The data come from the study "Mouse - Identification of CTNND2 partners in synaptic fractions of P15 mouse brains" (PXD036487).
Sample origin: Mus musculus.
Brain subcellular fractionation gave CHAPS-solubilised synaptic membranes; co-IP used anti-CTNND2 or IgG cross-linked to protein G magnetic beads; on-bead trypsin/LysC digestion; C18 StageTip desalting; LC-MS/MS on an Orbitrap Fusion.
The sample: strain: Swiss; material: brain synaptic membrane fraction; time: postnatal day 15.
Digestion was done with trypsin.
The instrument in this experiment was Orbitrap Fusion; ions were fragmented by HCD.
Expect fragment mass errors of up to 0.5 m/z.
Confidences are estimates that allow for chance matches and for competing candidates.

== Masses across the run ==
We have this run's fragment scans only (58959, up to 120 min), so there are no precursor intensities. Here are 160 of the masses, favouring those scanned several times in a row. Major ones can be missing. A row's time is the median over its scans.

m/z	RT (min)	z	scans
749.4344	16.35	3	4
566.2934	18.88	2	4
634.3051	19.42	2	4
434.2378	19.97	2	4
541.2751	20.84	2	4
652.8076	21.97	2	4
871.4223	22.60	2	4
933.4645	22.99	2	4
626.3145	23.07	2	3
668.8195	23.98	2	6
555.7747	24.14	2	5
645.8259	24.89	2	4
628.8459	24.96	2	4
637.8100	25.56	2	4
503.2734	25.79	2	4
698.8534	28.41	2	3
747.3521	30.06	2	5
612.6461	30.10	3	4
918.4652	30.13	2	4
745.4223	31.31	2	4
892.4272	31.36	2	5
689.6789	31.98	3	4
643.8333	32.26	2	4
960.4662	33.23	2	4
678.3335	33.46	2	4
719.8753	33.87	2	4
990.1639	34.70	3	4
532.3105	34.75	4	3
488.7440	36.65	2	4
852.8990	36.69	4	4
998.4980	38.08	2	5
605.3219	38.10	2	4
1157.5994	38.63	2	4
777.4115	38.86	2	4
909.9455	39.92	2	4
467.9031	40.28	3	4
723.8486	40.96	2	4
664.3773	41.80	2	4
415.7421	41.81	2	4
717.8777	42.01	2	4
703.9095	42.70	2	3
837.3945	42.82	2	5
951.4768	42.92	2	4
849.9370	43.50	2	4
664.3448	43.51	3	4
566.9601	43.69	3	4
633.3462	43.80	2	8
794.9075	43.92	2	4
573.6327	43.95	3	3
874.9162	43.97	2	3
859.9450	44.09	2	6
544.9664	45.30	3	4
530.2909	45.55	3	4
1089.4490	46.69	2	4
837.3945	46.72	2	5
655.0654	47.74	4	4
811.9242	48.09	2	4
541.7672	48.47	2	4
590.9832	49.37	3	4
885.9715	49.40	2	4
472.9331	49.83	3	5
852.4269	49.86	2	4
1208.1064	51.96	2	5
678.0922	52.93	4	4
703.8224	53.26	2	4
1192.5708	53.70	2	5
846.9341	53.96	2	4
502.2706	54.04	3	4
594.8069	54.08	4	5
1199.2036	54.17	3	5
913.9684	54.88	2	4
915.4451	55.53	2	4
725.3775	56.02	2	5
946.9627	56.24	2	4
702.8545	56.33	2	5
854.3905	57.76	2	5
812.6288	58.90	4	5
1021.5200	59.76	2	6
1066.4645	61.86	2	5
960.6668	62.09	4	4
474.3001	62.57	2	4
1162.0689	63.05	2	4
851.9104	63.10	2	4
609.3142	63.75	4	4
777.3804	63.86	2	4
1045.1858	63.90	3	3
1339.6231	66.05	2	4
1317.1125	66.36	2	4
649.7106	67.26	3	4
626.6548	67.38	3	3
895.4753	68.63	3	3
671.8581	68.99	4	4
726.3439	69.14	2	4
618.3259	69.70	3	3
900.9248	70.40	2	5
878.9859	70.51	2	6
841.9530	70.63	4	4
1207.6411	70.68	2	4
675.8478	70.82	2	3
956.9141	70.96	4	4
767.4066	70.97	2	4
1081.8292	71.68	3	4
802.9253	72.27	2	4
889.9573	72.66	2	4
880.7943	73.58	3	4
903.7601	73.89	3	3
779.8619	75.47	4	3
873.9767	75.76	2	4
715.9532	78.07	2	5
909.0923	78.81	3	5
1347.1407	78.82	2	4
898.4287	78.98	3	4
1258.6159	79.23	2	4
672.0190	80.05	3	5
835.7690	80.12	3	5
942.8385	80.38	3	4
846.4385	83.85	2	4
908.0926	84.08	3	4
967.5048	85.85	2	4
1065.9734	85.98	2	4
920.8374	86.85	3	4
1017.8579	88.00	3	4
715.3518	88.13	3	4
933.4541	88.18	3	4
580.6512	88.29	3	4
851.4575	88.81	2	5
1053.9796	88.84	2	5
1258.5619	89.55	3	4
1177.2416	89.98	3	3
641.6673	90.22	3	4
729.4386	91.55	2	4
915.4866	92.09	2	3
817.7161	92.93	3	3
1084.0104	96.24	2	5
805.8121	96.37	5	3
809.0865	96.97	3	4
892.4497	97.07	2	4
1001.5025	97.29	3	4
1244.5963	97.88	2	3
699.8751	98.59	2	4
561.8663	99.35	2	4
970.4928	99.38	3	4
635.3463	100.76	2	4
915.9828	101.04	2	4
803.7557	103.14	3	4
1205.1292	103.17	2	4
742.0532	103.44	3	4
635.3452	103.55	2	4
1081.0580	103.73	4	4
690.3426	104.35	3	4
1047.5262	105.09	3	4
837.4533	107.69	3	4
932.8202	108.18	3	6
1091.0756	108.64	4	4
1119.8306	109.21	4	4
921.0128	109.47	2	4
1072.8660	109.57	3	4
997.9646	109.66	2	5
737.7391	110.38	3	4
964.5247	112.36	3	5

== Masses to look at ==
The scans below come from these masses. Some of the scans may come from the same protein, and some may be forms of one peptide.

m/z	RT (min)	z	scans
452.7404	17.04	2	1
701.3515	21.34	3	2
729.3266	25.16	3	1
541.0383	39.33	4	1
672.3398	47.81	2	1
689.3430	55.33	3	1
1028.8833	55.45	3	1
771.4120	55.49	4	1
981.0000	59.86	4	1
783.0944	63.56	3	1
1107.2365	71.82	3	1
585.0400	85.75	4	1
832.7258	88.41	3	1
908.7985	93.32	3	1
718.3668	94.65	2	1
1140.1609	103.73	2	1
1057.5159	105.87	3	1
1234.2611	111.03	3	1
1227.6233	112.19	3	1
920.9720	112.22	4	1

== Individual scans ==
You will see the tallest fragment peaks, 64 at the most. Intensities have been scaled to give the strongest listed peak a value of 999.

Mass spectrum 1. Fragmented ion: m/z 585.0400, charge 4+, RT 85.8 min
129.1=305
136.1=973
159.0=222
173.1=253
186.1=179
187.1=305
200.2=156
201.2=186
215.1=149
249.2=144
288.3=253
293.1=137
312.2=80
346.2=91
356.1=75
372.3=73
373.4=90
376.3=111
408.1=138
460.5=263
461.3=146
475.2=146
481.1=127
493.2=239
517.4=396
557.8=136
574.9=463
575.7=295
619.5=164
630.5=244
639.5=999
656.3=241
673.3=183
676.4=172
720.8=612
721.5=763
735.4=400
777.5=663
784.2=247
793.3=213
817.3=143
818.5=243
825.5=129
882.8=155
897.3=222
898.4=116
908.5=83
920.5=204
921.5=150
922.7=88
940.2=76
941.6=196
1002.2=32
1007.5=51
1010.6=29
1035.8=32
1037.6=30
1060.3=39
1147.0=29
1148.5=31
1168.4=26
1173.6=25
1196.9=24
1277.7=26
Ranked matches:
#1 FTDEYQLYEDIGKGAFSVVR, probability 99%
From: Calcium/calmodulin-dependent protein kinase type II subunit beta (Camk2b, P28652)
Assigned peaks:
| m/z | ion |
|---|---|
| 136.1 | imm(Y) |
| 187.1 | y3^2 |
| 249.2 | b2 |
| 346.2 | b3-H2O |
| 373.4 | y3 |
| 475.2 | b4-H2O |
| 481.1 | y13^3 |
| 493.2 | b4 |
| 517.4 | y10^2 |
| 574.9 | y11^2 |
| 630.5 | y12-H2O^2 |
| 639.5 | y12^2 |
| 656.3 | b5 |
| 720.8 | y13^2 |
| 735.4 | y7 |
| 777.5 | y14^2 |
| 784.2 | b6 |
| 897.3 | b7 |
| 898.4 | b7 13C |
| 920.5 | y9 |
| 921.5 | y9 13C |
| 1148.5 | y11 |
| 1277.7 | y12 |

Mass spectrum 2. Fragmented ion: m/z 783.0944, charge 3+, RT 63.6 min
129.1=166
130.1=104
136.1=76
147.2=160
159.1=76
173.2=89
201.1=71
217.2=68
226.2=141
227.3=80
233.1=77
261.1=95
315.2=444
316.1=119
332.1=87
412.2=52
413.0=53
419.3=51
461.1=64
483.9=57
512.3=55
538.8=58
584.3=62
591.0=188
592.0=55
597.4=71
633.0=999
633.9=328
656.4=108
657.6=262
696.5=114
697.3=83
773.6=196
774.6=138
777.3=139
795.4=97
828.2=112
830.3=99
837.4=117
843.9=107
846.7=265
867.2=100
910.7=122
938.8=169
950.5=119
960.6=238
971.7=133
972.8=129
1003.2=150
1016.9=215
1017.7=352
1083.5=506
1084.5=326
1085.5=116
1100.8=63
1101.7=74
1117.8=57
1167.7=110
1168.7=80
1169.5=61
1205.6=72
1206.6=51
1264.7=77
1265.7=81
Ranked matches:
#1 MEPLRGSSPKPPGMILPMIPAK, probability 90%
From: SH3 and PX domain-containing protein 2B (Sh3pxd2b, A2AAY5)
Assigned peaks:
| m/z | ion |
|---|---|
| 129.1 | y1-H2O |
| 147.2 | y1 |
| 201.1 | y2-NH3 |
| 233.1 | a2 |
| 261.1 | b2 |
| 315.2 | y3 |
| 584.3 | y11^2 |
| 591.0 | b11^2 |
| 633.0 | y12^2 |
| 656.4 | y6 |
| 777.3 | precursor-H2O^3 |
| 837.4 | b16-H2O^2 |
| 846.7 | b16^2 |
| 960.6 | b18^2 |
| 1016.9 | b19^2 |
| 1083.5 | b10 |
| 1084.5 | b10 13C |
| 1167.7 | y11 |
| 1168.7 | y11 13C |
| 1264.7 | y12 |

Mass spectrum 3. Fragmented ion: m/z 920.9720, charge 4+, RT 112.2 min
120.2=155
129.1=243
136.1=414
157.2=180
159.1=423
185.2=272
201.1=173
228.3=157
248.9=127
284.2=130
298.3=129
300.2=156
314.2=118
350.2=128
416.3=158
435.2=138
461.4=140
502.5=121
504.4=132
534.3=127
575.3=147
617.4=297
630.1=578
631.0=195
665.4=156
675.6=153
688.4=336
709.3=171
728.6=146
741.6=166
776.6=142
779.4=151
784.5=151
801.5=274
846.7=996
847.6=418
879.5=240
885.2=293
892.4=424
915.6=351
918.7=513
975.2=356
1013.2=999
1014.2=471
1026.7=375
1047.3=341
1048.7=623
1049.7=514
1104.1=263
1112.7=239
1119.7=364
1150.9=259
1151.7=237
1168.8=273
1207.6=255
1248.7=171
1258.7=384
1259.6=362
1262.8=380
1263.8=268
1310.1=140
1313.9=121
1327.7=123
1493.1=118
Ranked matches:
#1 LADFGLAIEVQGDQQAWFGFAGTPGYLSPEVLRK, probability 99%
From: Calcium/calmodulin-dependent protein kinase type II subunit beta (Camk2b, P28652) (or a close relative)
Assigned peaks:
| m/z | ion |
|---|---|
| 120.2 | imm(F) |
| 129.1 | y1-H2O |
| 136.1 | imm(Y) |
| 157.2 | a2 |
| 159.1 | imm(W) |
| 185.2 | b2 |
| 300.2 | b3 |
| 416.3 | y3 |
| 504.4 | b5 |
| 617.4 | b6 |
| 630.1 | y11^2 |
| 665.4 | b13^2 |
| 688.4 | b7 |
| 741.6 | y6 |
| 801.5 | b8 |
| 846.7 | y16^2 |
| 885.2 | y24^3 |
| 1013.2 | y18^2 |
| 1048.7 | y19^2 |
| 1104.1 | y20-NH3^2 or y20-H2O^2 |
| 1112.7 | y20^2 |
| 1258.7 | y11 |
| 1259.6 | y11 13C |
| 1262.8 | y23^2 |

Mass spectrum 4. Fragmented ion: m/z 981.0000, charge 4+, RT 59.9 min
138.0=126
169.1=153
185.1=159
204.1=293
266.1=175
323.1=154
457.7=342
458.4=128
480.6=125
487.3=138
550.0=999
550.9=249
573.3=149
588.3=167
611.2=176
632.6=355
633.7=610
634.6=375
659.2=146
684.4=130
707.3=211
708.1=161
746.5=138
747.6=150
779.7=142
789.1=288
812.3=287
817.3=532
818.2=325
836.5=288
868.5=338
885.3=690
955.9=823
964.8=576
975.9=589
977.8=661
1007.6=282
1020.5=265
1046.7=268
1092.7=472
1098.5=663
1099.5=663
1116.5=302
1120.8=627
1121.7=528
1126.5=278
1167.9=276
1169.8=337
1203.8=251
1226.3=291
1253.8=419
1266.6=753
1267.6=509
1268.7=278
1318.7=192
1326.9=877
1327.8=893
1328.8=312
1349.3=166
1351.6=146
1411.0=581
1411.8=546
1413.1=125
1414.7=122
Ranked matches:
#1 VESKEPSLHPPPSPGTPSATSVGPPAFPAPSPASATPSQR with an M+3 precursor, probability 90%
From: Taperin (Tprn, A2AI08)
Assigned peaks:
| m/z | ion |
|---|---|
| 457.7 | y9^2 |
| 487.3 | y4 |
| 550.0 | y11^2 |
| 573.3 | b5 |
| 588.3 | y5 |
| 659.2 | y6 |
| 707.3 | y14^2 |
| 746.5 | y7 |
| 747.6 | b23^3 |
| 817.3 | y8 |
| 818.2 | y8 13C |
| 868.5 | y18^2 |
| 975.9 | precursor-H2O^4 |
| 1007.6 | b9 |
| 1098.5 | y11 |
| 1120.8 | b23^2 |
| 1266.6 | y13 |
| 1267.6 | y13 13C |
| 1326.9 | b27^2 |
| 1411.0 | b29^2 |

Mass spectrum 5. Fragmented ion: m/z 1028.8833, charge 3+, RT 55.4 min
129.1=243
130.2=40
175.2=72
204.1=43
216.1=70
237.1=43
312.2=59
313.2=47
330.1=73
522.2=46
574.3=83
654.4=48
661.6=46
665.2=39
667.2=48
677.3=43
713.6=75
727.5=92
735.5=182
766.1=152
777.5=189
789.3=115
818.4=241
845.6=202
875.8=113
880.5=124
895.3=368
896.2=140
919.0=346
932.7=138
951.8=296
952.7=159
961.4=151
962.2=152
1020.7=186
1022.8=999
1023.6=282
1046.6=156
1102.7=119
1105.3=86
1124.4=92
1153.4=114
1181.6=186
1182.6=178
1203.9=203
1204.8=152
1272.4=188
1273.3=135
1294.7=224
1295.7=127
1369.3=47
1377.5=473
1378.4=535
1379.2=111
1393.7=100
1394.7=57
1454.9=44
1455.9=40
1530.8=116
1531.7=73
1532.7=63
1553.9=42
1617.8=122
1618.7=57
Ranked matches:
#1 NSKPIHTTILNPHVHVIGEDAACIAYIR with an M+2 precursor, probability 90%
#2 NSKPIHTTILN(+0.98)PHVHVIGEDAACIAYIR with an M+1 precursor, probability 10%
From: Calcium/calmodulin-dependent protein kinase type II subunit beta (Camk2b, P28652) (or a close relative)
Assigned peaks (best match):
| m/z | ion |
|---|---|
| 175.2 | y1 |
| 312.2 | b3-H2O |
| 330.1 | b3 |
| 677.3 | b6 |
| 727.5 | b13^2 |
| 735.5 | y20^3 or b20^3 |
| 766.1 | y14^2 |
| 845.6 | b15^2 |
| 880.5 | y8 |
| 895.3 | b16^2 |
| 919.0 | y25^3 |
| 932.7 | y17^2 or b26^3 |
| 951.8 | b17^2 |
| 961.4 | y26^3 |
| 1102.7 | y20^2 |
| 1124.4 | y10 |
| 1153.4 | y21^2 |
| 1181.6 | y11 |
| 1203.9 | y22^2 |
| 1272.4 | y23^2 or b24-H2O^2 |
| 1294.7 | y12 |
| 1295.7 | y12 13C |
| 1377.5 | y25^2 |
| 1393.7 | y13 |
| 1394.7 | y13 13C |
| 1454.9 | b27^2 |
| 1530.8 | y14 |
| 1531.7 | y14 13C |

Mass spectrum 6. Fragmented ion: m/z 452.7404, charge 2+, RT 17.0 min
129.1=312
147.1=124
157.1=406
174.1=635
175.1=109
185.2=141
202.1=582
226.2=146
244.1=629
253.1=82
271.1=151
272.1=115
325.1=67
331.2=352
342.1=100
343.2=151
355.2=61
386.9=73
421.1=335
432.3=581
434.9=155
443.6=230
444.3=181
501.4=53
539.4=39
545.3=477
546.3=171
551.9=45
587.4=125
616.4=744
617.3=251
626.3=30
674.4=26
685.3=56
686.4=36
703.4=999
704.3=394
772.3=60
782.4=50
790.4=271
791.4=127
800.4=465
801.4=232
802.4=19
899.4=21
Ranked matches:
#1 NSSAITSPK, probability 99%
From: Calcium/calmodulin-dependent protein kinase type II subunit beta (Camk2b, P28652)
Assigned peaks:
| m/z | ion |
|---|---|
| 129.1 | y1-H2O |
| 147.1 | y1 |
| 174.1 | a2 |
| 185.2 | b2-NH3 |
| 202.1 | b2 |
| 226.2 | y2-H2O |
| 244.1 | y2 |
| 271.1 | b3-H2O |
| 331.2 | y3 |
| 342.1 | b4-H2O |
| 343.2 | b4-NH3 or y7-H2O^2 |
| 386.9 | y8-H2O^2 |
| 432.3 | y4 |
| 443.6 | precursor-H2O^2 |
| 545.3 | y5 |
| 546.3 | y5 13C |
| 616.4 | y6 |
| 617.3 | y6 13C |
| 685.3 | y7-H2O |
| 703.4 | y7 |
| 704.3 | y7 13C |
| 772.3 | y8-H2O |
| 790.4 | y8 |
| 791.4 | y8 13C |

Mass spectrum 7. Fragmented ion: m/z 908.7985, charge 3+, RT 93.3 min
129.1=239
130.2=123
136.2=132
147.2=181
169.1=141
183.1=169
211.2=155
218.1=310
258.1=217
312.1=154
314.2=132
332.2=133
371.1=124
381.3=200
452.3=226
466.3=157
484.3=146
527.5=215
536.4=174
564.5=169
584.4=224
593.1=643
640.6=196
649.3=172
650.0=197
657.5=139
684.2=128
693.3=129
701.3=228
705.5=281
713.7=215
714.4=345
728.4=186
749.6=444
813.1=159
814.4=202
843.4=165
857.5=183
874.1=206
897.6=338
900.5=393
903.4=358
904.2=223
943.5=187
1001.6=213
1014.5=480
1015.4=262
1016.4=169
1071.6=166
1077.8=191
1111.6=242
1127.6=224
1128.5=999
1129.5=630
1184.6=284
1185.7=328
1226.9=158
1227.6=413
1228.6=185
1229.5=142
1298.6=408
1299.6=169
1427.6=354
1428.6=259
Ranked matches:
#1 QEIIKTTEQLIEAVNNGDFEAYAK, probability 99%
From: Calcium/calmodulin-dependent protein kinase type II subunit beta (Camk2b, P28652)
Assigned peaks:
| m/z | ion |
|---|---|
| 129.1 | y1-H2O |
| 136.2 | imm(Y) |
| 147.2 | y1 |
| 218.1 | y2 |
| 258.1 | b2 |
| 371.1 | b3 |
| 381.3 | y3 |
| 452.3 | y4 |
| 466.3 | b4-H2O |
| 484.3 | b4 |
| 536.4 | b9^2 |
| 593.1 | b10^2 |
| 650.0 | y12^2 |
| 728.4 | y6 |
| 749.6 | b13^2 |
| 814.4 | b7 |
| 843.4 | y7 |
| 900.5 | y8 |
| 943.5 | b8 |
| 1014.5 | y9 |
| 1015.4 | y9 13C |
| 1071.6 | b9 |
| 1128.5 | y10 |
| 1129.5 | y10 13C |
| 1184.6 | b10 |
| 1227.6 | y11 |
| 1228.6 | y11 13C |
| 1298.6 | y12 or y23^2 |
| 1427.6 | y13 |
| 1428.6 | y13 13C |

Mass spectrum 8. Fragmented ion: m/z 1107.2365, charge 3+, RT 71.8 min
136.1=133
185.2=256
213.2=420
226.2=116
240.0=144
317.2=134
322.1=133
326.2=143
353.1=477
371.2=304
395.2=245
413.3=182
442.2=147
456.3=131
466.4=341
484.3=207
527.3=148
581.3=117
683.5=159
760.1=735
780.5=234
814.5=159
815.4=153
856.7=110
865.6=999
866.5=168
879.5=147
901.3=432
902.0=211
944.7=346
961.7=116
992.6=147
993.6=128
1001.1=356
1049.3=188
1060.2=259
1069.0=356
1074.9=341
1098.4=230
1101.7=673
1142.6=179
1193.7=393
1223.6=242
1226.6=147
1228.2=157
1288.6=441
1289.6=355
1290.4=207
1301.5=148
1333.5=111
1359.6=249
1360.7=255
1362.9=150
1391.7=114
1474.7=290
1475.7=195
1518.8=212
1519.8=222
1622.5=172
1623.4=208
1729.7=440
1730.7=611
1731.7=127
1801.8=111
Ranked matches:
#1 NSSAITS(+79.97)PKGSLPPAALEPQTTVIHNPVDGIK, probability 30%
#2 NSSAIT(+79.97)SPKGSLPPAALEPQTTVIHNPVDGIK, probability 10%
#3 NSS(+79.97)AITSPKGSLPPAALEPQTTVIHNPVDGIK, probability 10%
From: Calcium/calmodulin-dependent protein kinase type II subunit beta (Camk2b, P28652), if the peptide is right
Assigned peaks (best match):
| m/z | ion |
|---|---|
| 185.2 | b2-NH3 |
| 317.2 | y3 |
| 456.3 | b5-NH3 |
| 760.1 | y14^2 |
| 780.5 | b16^2 |
| 865.6 | b26-H3PO4^3 |
| 879.5 | y8 |
| 901.3 | b19-H3PO4^2 or b18^2 |
| 992.6 | y9 |
| 1049.3 | y20^2 |
| 1074.9 | precursor-H3PO4^3 |
| 1223.6 | b12 |
| 1518.8 | y14 |
| 1519.8 | y14 13C |
| 1801.8 | b18 |

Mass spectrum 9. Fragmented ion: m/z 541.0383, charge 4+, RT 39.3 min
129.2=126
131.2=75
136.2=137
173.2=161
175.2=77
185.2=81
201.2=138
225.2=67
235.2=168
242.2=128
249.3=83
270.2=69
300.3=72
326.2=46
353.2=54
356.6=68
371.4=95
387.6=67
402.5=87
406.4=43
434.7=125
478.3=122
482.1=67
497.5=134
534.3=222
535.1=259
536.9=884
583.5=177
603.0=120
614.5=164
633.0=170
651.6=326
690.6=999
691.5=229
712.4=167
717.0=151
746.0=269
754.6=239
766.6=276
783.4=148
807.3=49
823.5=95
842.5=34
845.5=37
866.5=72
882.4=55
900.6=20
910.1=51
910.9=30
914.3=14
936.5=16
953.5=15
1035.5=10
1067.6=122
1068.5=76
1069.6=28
Ranked matches:
#1 QTLSSIVMPHPASAPFGHKR, probability 98%
From: Mediator of RNA polymerase II transcription subunit 17 (Med17, Q8VCD5)
Assigned peaks:
| m/z | ion |
|---|---|
| 175.2 | y1 |
| 249.3 | y4^2 |
| 326.2 | b3-NH3 |
| 356.6 | y10^3 |
| 371.4 | y6^2 |
| 402.5 | y11^3 |
| 434.7 | y12^3 |
| 478.3 | y13^3 |
| 497.5 | y4 |
| 534.3 | y10^2 |
| 536.9 | precursor-H2O^4 |
| 603.0 | y11^2 |
| 651.6 | y12^2 |
| 712.4 | b7-NH3 |
| 717.0 | y13^2 |
| 766.6 | y14^2 |
| 842.5 | b8-H2O |
| 866.5 | y16^2 |
| 882.4 | y8-NH3 |
| 910.1 | y17^2 |
| 1067.6 | y10 |
| 1068.5 | y10 13C |

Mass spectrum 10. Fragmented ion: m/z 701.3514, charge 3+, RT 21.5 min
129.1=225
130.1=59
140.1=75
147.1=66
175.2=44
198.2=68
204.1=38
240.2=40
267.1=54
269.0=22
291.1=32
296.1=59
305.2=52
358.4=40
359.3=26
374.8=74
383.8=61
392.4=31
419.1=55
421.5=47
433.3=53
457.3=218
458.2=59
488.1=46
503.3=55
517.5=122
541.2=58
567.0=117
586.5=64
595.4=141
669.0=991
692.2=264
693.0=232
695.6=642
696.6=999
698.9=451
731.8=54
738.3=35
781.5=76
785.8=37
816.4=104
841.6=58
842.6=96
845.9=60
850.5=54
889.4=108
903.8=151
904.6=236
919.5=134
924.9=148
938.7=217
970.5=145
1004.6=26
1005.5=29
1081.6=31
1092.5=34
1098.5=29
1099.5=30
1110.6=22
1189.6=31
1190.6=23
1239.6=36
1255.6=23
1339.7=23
Ranked matches: no peptide assigned

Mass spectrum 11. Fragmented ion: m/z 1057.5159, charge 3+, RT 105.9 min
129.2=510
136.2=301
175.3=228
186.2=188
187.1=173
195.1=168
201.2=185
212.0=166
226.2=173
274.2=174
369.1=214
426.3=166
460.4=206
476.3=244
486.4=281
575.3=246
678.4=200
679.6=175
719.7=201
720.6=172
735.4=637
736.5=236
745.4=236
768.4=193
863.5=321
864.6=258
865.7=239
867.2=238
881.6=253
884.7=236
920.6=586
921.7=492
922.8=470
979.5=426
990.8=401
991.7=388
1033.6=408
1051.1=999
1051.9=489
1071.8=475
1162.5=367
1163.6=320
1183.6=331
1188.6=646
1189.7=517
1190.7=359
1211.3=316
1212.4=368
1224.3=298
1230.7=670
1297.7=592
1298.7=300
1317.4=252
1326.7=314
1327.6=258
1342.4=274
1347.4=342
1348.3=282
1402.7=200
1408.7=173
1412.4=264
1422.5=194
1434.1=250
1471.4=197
Relative to scan 1, the neutral mass is about 833.39 Da heavier. Recurring here: that scan's y7, y9 and y11^2. Shifted by that mass: scan 1's b4 to 1326.7 (b12 here).
Ranked matches:
#1 ATTVTCTRFTDEYQLYEDIGKGAFSVVR, probability 98%
From: Calcium/calmodulin-dependent protein kinase type II subunit beta (Camk2b, P28652)
Assigned peaks:
| m/z | ion |
|---|---|
| 136.2 | imm(Y) |
| 175.3 | y1 |
| 274.2 | y2 or b3 |
| 460.4 | y4 |
| 575.3 | y11^2 |
| 678.4 | y6 |
| 735.4 | y7 |
| 736.5 | y7 13C |
| 745.4 | b13^2 |
| 768.4 | y14-H2O^2 |
| 863.5 | y8 |
| 920.6 | y9 |
| 1033.6 | y10 |
| 1297.7 | y22^2 |
| 1326.7 | b12 |
| 1327.6 | b12 13C |
| 1347.4 | b24-H2O^2 |

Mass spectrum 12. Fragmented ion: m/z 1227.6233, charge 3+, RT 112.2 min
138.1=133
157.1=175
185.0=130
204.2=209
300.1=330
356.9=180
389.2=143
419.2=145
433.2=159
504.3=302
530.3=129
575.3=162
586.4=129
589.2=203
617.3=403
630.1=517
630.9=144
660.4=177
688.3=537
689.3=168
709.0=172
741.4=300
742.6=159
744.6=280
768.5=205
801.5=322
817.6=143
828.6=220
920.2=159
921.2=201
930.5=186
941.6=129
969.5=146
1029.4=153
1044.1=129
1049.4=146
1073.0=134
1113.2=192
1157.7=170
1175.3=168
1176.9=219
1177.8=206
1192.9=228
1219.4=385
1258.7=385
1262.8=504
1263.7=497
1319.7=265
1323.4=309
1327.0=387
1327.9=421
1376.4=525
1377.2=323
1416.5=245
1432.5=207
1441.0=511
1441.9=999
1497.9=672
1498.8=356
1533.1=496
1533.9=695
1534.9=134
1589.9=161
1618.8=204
Same neutral mass as scan 3, at another charge and at about the same time. Shared peaks include scan 3's b5, b6, b7, b8, y6, y11, y11^2 and y23^2.
Ranked matches:
#1 LADFGLAIEVQGDQQAWFGFAGTPGYLSPEVLRK, probability 90%
From: Calcium/calmodulin-dependent protein kinase type II subunit beta (Camk2b, P28652) (or a close relative)
Assigned peaks:
| m/z | ion |
|---|---|
| 157.1 | a2 |
| 185.0 | b2 |
| 300.1 | b3 |
| 419.2 | a4 |
| 504.3 | b5 |
| 617.3 | b6 |
| 630.1 | y11^2 |
| 660.4 | a7 |
| 688.3 | b7 |
| 689.3 | b7 13C |
| 709.0 | y13^2 |
| 741.4 | y6 |
| 742.6 | y6 13C |
| 744.6 | y14^2 |
| 801.5 | b8 |
| 828.6 | y7 |
| 920.2 | y17^2 |
| 930.5 | b9 |
| 941.6 | y8 |
| 1029.4 | b10 |
| 1157.7 | b11 |
| 1176.9 | y21^2 |
| 1258.7 | y11 |
| 1262.8 | y23^2 |
| 1327.0 | y24^2 |
| 1376.4 | y25^2 |
| 1441.0 | y26^2 |
| 1533.1 | y28^2 |

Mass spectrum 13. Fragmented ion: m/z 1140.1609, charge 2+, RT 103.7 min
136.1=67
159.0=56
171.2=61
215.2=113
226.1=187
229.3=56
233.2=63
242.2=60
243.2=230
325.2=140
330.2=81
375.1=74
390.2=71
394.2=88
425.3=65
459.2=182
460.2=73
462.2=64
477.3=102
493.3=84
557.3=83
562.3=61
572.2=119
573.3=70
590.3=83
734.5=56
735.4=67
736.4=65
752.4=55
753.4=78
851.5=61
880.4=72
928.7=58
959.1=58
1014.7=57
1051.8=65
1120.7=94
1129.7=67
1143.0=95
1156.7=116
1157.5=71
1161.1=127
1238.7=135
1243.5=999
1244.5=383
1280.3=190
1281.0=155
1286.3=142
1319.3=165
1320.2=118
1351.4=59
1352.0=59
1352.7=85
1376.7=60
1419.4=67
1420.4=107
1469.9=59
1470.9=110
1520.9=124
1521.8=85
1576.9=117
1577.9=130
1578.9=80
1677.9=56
Ranked matches: no peptide assigned

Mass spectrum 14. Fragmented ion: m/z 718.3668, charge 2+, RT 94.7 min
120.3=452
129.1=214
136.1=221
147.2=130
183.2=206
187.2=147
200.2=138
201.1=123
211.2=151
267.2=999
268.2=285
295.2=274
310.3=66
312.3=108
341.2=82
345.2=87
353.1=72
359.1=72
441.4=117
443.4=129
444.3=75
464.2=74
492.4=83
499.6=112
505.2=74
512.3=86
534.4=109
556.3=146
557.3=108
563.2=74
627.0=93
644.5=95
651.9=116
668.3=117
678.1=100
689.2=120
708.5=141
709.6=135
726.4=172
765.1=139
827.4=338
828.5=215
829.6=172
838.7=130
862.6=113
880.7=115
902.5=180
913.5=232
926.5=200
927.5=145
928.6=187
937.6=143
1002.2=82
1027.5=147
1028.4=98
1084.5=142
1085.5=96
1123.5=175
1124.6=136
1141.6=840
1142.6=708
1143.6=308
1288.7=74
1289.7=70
Ranked matches:
#1 FFGGTVTGLDFFK, probability 99%
From: Bridge-like lipid transfer protein family member 1 (Bltp1, A2AAE1)
Assigned peaks:
| m/z | ion |
|---|---|
| 129.1 | y1-H2O |
| 147.2 | y1 |
| 267.2 | a2 |
| 295.2 | b2 |
| 441.4 | y3 |
| 464.2 | y8^2 |
| 505.2 | y9-H2O^2 |
| 556.3 | y4 |
| 726.4 | y6 |
| 827.4 | y7 |
| 828.5 | y7 13C |
| 926.5 | y8 |
| 927.5 | y8 13C |
| 1027.5 | y9 |
| 1028.4 | y9 13C |
| 1084.5 | y10 |
| 1085.5 | y10 13C |
| 1141.6 | y11 |
| 1288.7 | y12 |

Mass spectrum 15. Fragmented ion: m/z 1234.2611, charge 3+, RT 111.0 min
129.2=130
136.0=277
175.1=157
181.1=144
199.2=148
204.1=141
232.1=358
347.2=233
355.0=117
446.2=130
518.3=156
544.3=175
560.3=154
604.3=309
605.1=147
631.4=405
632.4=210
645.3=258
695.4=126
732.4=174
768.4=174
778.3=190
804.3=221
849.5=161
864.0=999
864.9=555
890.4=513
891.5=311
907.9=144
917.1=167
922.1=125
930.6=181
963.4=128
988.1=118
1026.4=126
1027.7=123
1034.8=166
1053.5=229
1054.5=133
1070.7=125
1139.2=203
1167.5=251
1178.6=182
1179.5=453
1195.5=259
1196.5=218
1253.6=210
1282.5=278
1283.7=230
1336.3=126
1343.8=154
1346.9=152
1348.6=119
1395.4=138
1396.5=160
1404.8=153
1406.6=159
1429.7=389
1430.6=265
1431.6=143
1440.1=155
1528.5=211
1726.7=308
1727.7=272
Ranked matches:
#1 TCLLICYTTNAFPKEYIPTVFDNYSAQSAVDGR, probability 99%
From: Rho-related GTP-binding protein RhoG (Rhog, P84096)
Assigned peaks:
| m/z | ion |
|---|---|
| 136.0 | imm(Y) |
| 175.1 | y1 |
| 232.1 | y2 |
| 347.2 | y3 |
| 446.2 | y4 |
| 544.3 | b5 |
| 604.3 | y6 |
| 605.1 | y6 13C |
| 732.4 | y7 |
| 864.0 | y16^2 |
| 890.4 | y9 |
| 891.5 | y9 13C |
| 988.1 | b17^2 |
| 1027.7 | b18-H2O^2 |
| 1053.5 | y10 |
| 1054.5 | y10 13C |
| 1167.5 | y11 |
| 1179.5 | y21^2 or b11-H2O |
| 1282.5 | y12 |
| 1336.3 | y24-H2O^2 |
| 1406.6 | b24^2 |
| 1429.7 | y13 |
| 1430.6 | y13 13C |
| 1726.7 | y16 |
| 1727.7 | y16 13C |

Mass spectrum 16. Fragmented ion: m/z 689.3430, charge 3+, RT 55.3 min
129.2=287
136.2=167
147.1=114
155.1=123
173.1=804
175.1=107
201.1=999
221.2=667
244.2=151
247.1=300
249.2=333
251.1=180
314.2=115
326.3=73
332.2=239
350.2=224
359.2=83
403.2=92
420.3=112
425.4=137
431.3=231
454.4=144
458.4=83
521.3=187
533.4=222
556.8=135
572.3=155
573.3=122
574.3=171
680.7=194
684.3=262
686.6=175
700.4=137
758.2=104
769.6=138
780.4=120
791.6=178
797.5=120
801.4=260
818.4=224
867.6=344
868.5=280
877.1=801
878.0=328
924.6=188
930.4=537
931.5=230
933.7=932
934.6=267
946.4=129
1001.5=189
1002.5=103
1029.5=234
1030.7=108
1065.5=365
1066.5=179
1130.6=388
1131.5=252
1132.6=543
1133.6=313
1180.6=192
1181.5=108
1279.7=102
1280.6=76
Ranked matches:
#1 AELSEEKVDPTSQNLFMK, probability 99%
From: SH3 and PX domain-containing protein 2B (Sh3pxd2b, A2AAY5)
Assigned peaks:
| m/z | ion |
|---|---|
| 129.2 | y1-H2O |
| 147.1 | y1 |
| 173.1 | a2 |
| 201.1 | b2 |
| 314.2 | b3 |
| 425.4 | y3 |
| 521.3 | y4-NH3 |
| 533.4 | y9^2 |
| 780.4 | y6 |
| 867.6 | y7 |
| 877.1 | y15^2 |
| 924.6 | y16-H2O^2 |
| 933.7 | y16^2 |
| 1001.5 | b9 |
| 1002.5 | b9 13C |
| 1065.5 | y9 |
| 1066.5 | y9 13C |
| 1180.6 | y10 |
| 1181.5 | y10 13C |
| 1279.7 | y11 |
| 1280.6 | y11 13C |

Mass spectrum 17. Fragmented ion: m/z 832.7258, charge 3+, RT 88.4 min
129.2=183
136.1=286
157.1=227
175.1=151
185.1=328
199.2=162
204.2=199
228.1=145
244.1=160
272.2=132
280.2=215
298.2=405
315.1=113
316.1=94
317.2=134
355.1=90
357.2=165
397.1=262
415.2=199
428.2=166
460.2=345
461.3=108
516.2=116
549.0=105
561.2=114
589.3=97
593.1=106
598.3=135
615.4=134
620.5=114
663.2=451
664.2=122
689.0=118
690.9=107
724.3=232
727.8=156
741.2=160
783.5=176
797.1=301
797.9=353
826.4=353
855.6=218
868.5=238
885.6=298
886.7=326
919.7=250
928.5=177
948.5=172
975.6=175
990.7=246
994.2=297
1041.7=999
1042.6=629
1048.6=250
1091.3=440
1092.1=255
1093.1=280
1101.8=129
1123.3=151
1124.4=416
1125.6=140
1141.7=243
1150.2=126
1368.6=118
Ranked matches:
#1 (+42.01)-ATTVTCTRFTDEYQLYEDIGK, probability 99%
From: Calcium/calmodulin-dependent protein kinase type II subunit beta (Camk2b, P28652)
Assigned peaks:
| m/z | ion |
|---|---|
| 129.2 | y1-H2O |
| 136.1 | imm(Y) |
| 204.2 | y2 |
| 298.2 | b3-H2O |
| 317.2 | y3 |
| 397.1 | b4-H2O |
| 415.2 | b4 |
| 516.2 | b5 |
| 561.2 | y5 |
| 593.1 | y14^3 |
| 620.5 | b11^2 or y10-H2O^2 |
| 724.3 | y6 |
| 886.7 | b15^2 |
| 948.5 | y8-NH3 |
| 1041.7 | y17^2 |
| 1091.3 | y18^2 |
| 1124.4 | b10 |
| 1141.7 | y19^2 |
| 1368.6 | b12 |

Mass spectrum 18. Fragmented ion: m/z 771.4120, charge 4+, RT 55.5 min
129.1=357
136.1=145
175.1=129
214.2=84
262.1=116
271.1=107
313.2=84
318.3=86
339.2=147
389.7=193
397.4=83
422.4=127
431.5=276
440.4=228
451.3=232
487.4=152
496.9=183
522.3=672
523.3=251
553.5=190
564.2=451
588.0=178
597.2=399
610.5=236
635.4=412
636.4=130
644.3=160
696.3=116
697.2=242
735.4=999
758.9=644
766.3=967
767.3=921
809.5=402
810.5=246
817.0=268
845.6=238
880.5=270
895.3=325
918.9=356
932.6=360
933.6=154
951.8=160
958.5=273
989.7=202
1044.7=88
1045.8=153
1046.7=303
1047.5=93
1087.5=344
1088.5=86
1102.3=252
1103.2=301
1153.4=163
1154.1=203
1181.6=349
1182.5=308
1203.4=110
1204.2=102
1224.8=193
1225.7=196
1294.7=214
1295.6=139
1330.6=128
Ranked matches:
#1 NSKPIHTTILNPHVHVIGEDAACIAYIR, probability 99%
From: Calcium/calmodulin-dependent protein kinase type II subunit beta (Camk2b, P28652) (or a close relative)
Assigned peaks:
| m/z | ion |
|---|---|
| 136.1 | imm(Y) |
| 175.1 | y1 |
| 214.2 | b4^2 |
| 271.1 | y2-NH3 or b5^2 |
| 313.2 | b3-NH3 |
| 318.3 | y5^2 |
| 339.2 | b6^2 |
| 389.7 | b7^2 |
| 440.4 | b8^2 |
| 451.3 | y3 |
| 496.9 | b9^2 |
| 522.3 | y4 |
| 553.5 | b10^2 |
| 564.2 | b15^3 |
| 597.2 | b16^3 |
| 610.5 | b11^2 |
| 635.4 | y5 |
| 636.4 | y5 13C |
| 735.4 | b20^3 or y20^3 |
| 758.9 | b21^3 |
| 766.3 | y14^2 |
| 809.5 | y7 |
| 810.5 | y7 13C |
| 817.0 | b23^3 |
| 845.6 | b15^2 |
| 880.5 | y8 |
| 895.3 | b16^2 |
| 918.9 | y25^3 |
| 932.6 | y17^2 |
| 951.8 | b17^2 |
| 989.7 | y18^2 |
| 1044.7 | b19^2 |
| 1102.3 | b20^2 or y20^2 |
| 1153.4 | y21^2 |
| 1181.6 | y11 |
| 1182.5 | y11 13C |
| 1224.8 | b23^2 |
| 1294.7 | y12 |
| 1295.6 | y12 13C |

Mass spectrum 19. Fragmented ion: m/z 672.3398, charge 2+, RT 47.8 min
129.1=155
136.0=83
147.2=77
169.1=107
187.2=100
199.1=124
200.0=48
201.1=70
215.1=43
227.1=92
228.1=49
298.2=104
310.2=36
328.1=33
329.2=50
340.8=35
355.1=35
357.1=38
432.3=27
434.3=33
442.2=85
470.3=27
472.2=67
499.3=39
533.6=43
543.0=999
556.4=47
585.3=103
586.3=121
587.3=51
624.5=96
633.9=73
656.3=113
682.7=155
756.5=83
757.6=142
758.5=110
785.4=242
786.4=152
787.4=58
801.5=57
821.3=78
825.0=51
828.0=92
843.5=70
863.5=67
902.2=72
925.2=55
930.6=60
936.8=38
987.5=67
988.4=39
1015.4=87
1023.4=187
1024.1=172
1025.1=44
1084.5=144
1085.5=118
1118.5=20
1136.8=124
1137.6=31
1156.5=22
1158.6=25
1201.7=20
Ranked matches:
#1 AGMPGSSGLGSPLGR, probability 99%
From: Bridge-like lipid transfer protein family member 1 (Bltp1, A2AAE1)
Assigned peaks:
| m/z | ion |
|---|---|
| 129.1 | b2 |
| 215.1 | y2-NH3 |
| 328.1 | y3-NH3 |
| 329.2 | a4 |
| 357.1 | b4 |
| 442.2 | y4 |
| 543.0 | y12^2 |
| 586.3 | y6 |
| 587.3 | y6 13C |
| 756.5 | y8 |
| 843.5 | y9 |
| 930.6 | y10 |
| 987.5 | y11 |
| 988.4 | y11 13C |
| 1084.5 | y12 |
| 1085.5 | y12 13C |

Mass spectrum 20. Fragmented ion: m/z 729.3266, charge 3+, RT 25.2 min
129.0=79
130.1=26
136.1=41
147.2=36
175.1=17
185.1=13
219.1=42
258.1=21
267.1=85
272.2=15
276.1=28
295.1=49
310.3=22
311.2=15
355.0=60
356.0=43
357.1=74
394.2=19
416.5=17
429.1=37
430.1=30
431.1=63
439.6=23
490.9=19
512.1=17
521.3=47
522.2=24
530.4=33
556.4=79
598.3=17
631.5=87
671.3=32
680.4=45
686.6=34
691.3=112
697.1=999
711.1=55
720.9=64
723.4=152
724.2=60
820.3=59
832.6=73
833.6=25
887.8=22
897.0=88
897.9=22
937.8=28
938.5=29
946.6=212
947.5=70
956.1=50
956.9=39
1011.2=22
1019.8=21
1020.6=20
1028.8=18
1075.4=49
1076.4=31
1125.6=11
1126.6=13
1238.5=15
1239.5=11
Ranked matches:
#1 YMVENHGEDYKAMARDEK, probability 99%
From: Nucleolar protein 16 (Nop16, Q9CPT5)
Assigned peaks:
| m/z | ion |
|---|---|
| 129.0 | y1-H2O |
| 147.2 | y1 |
| 258.1 | y2-H2O |
| 267.1 | a2 |
| 276.1 | y2 |
| 295.1 | b2 |
| 556.4 | y9^2 |
| 631.5 | y16^3 |
| 723.4 | precursor-H2O^3 |
| 832.6 | y14^2 |
| 897.0 | y15^2 |
| 946.6 | y16^2 |
| 956.1 | b16^2 |
| 1075.4 | b9 |
| 1076.4 | b9 13C |
| 1238.5 | b10 |
| 1239.5 | b10 13C |

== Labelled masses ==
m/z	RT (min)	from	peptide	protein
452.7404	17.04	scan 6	NSSAITSPK	Camk2b
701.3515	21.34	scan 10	not assigned	-
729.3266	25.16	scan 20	YMVENHGEDYKAMARDEK	Nop16
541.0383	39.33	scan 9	QTLSSIVMPHPASAPFGHKR	Med17
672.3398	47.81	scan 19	AGMPGSSGLGSPLGR	Bltp1
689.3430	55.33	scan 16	AELSEEKVDPTSQNLFMK	Sh3pxd2b
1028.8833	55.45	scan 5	NSKPIHTTILNPHVHVIGEDAACIAYIR with an M+2 precursor	Camk2b (or a close relative)
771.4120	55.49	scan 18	NSKPIHTTILNPHVHVIGEDAACIAYIR	Camk2b (or a close relative)
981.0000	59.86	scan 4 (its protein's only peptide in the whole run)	VESKEPSLHPPPSPGTPSATSVGPPAFPAPSPASATPSQR with an M+3 precursor	Tprn (rests on one peptide)
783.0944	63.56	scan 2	MEPLRGSSPKPPGMILPMIPAK	Sh3pxd2b
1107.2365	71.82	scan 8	NSSAITS(+79.97)PKGSLPPAALEPQTTVIHNPVDGIK (only a guess)	Camk2b, if the peptide is right
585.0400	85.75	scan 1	FTDEYQLYEDIGKGAFSVVR	Camk2b
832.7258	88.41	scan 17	(+42.01)-ATTVTCTRFTDEYQLYEDIGK	Camk2b
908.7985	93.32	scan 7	QEIIKTTEQLIEAVNNGDFEAYAK	Camk2b
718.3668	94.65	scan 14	FFGGTVTGLDFFK	Bltp1
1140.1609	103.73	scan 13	not assigned	-
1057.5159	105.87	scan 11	ATTVTCTRFTDEYQLYEDIGKGAFSVVR	Camk2b
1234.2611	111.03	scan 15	TCLLICYTTNAFPKEYIPTVFDNYSAQSAVDGR	Rhog
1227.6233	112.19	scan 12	LADFGLAIEVQGDQQAWFGFAGTPGYLSPEVLRK	Camk2b (or a close relative)
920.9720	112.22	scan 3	LADFGLAIEVQGDQQAWFGFAGTPGYLSPEVLRK	Camk2b (or a close relative)

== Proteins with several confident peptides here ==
- Scans 1, 3, 5, 6, 7, 11, 12, 17 and 18: 7 peptides of Calcium/calmodulin-dependent protein kinase type II subunit beta (Camk2b, P28652). These scans cover residues 2-29, 155-188, 361-369, 412-435 and 470-497 of its 542 residues. 2 of the peptides could also come from a close relative. Scan 8 may belong here too.
- Scans 2 and 16: 2 peptides of SH3 and PX domain-containing protein 2B (Sh3pxd2b, A2AAY5). These scans cover residues 544-565 and 617-634 of its 908 residues.
- Scans 14 and 19: 2 peptides of Bridge-like lipid transfer protein family member 1 (Bltp1, A2AAE1). These scans cover residues 1135-1147 and 4114-4128 of its 5005 residues.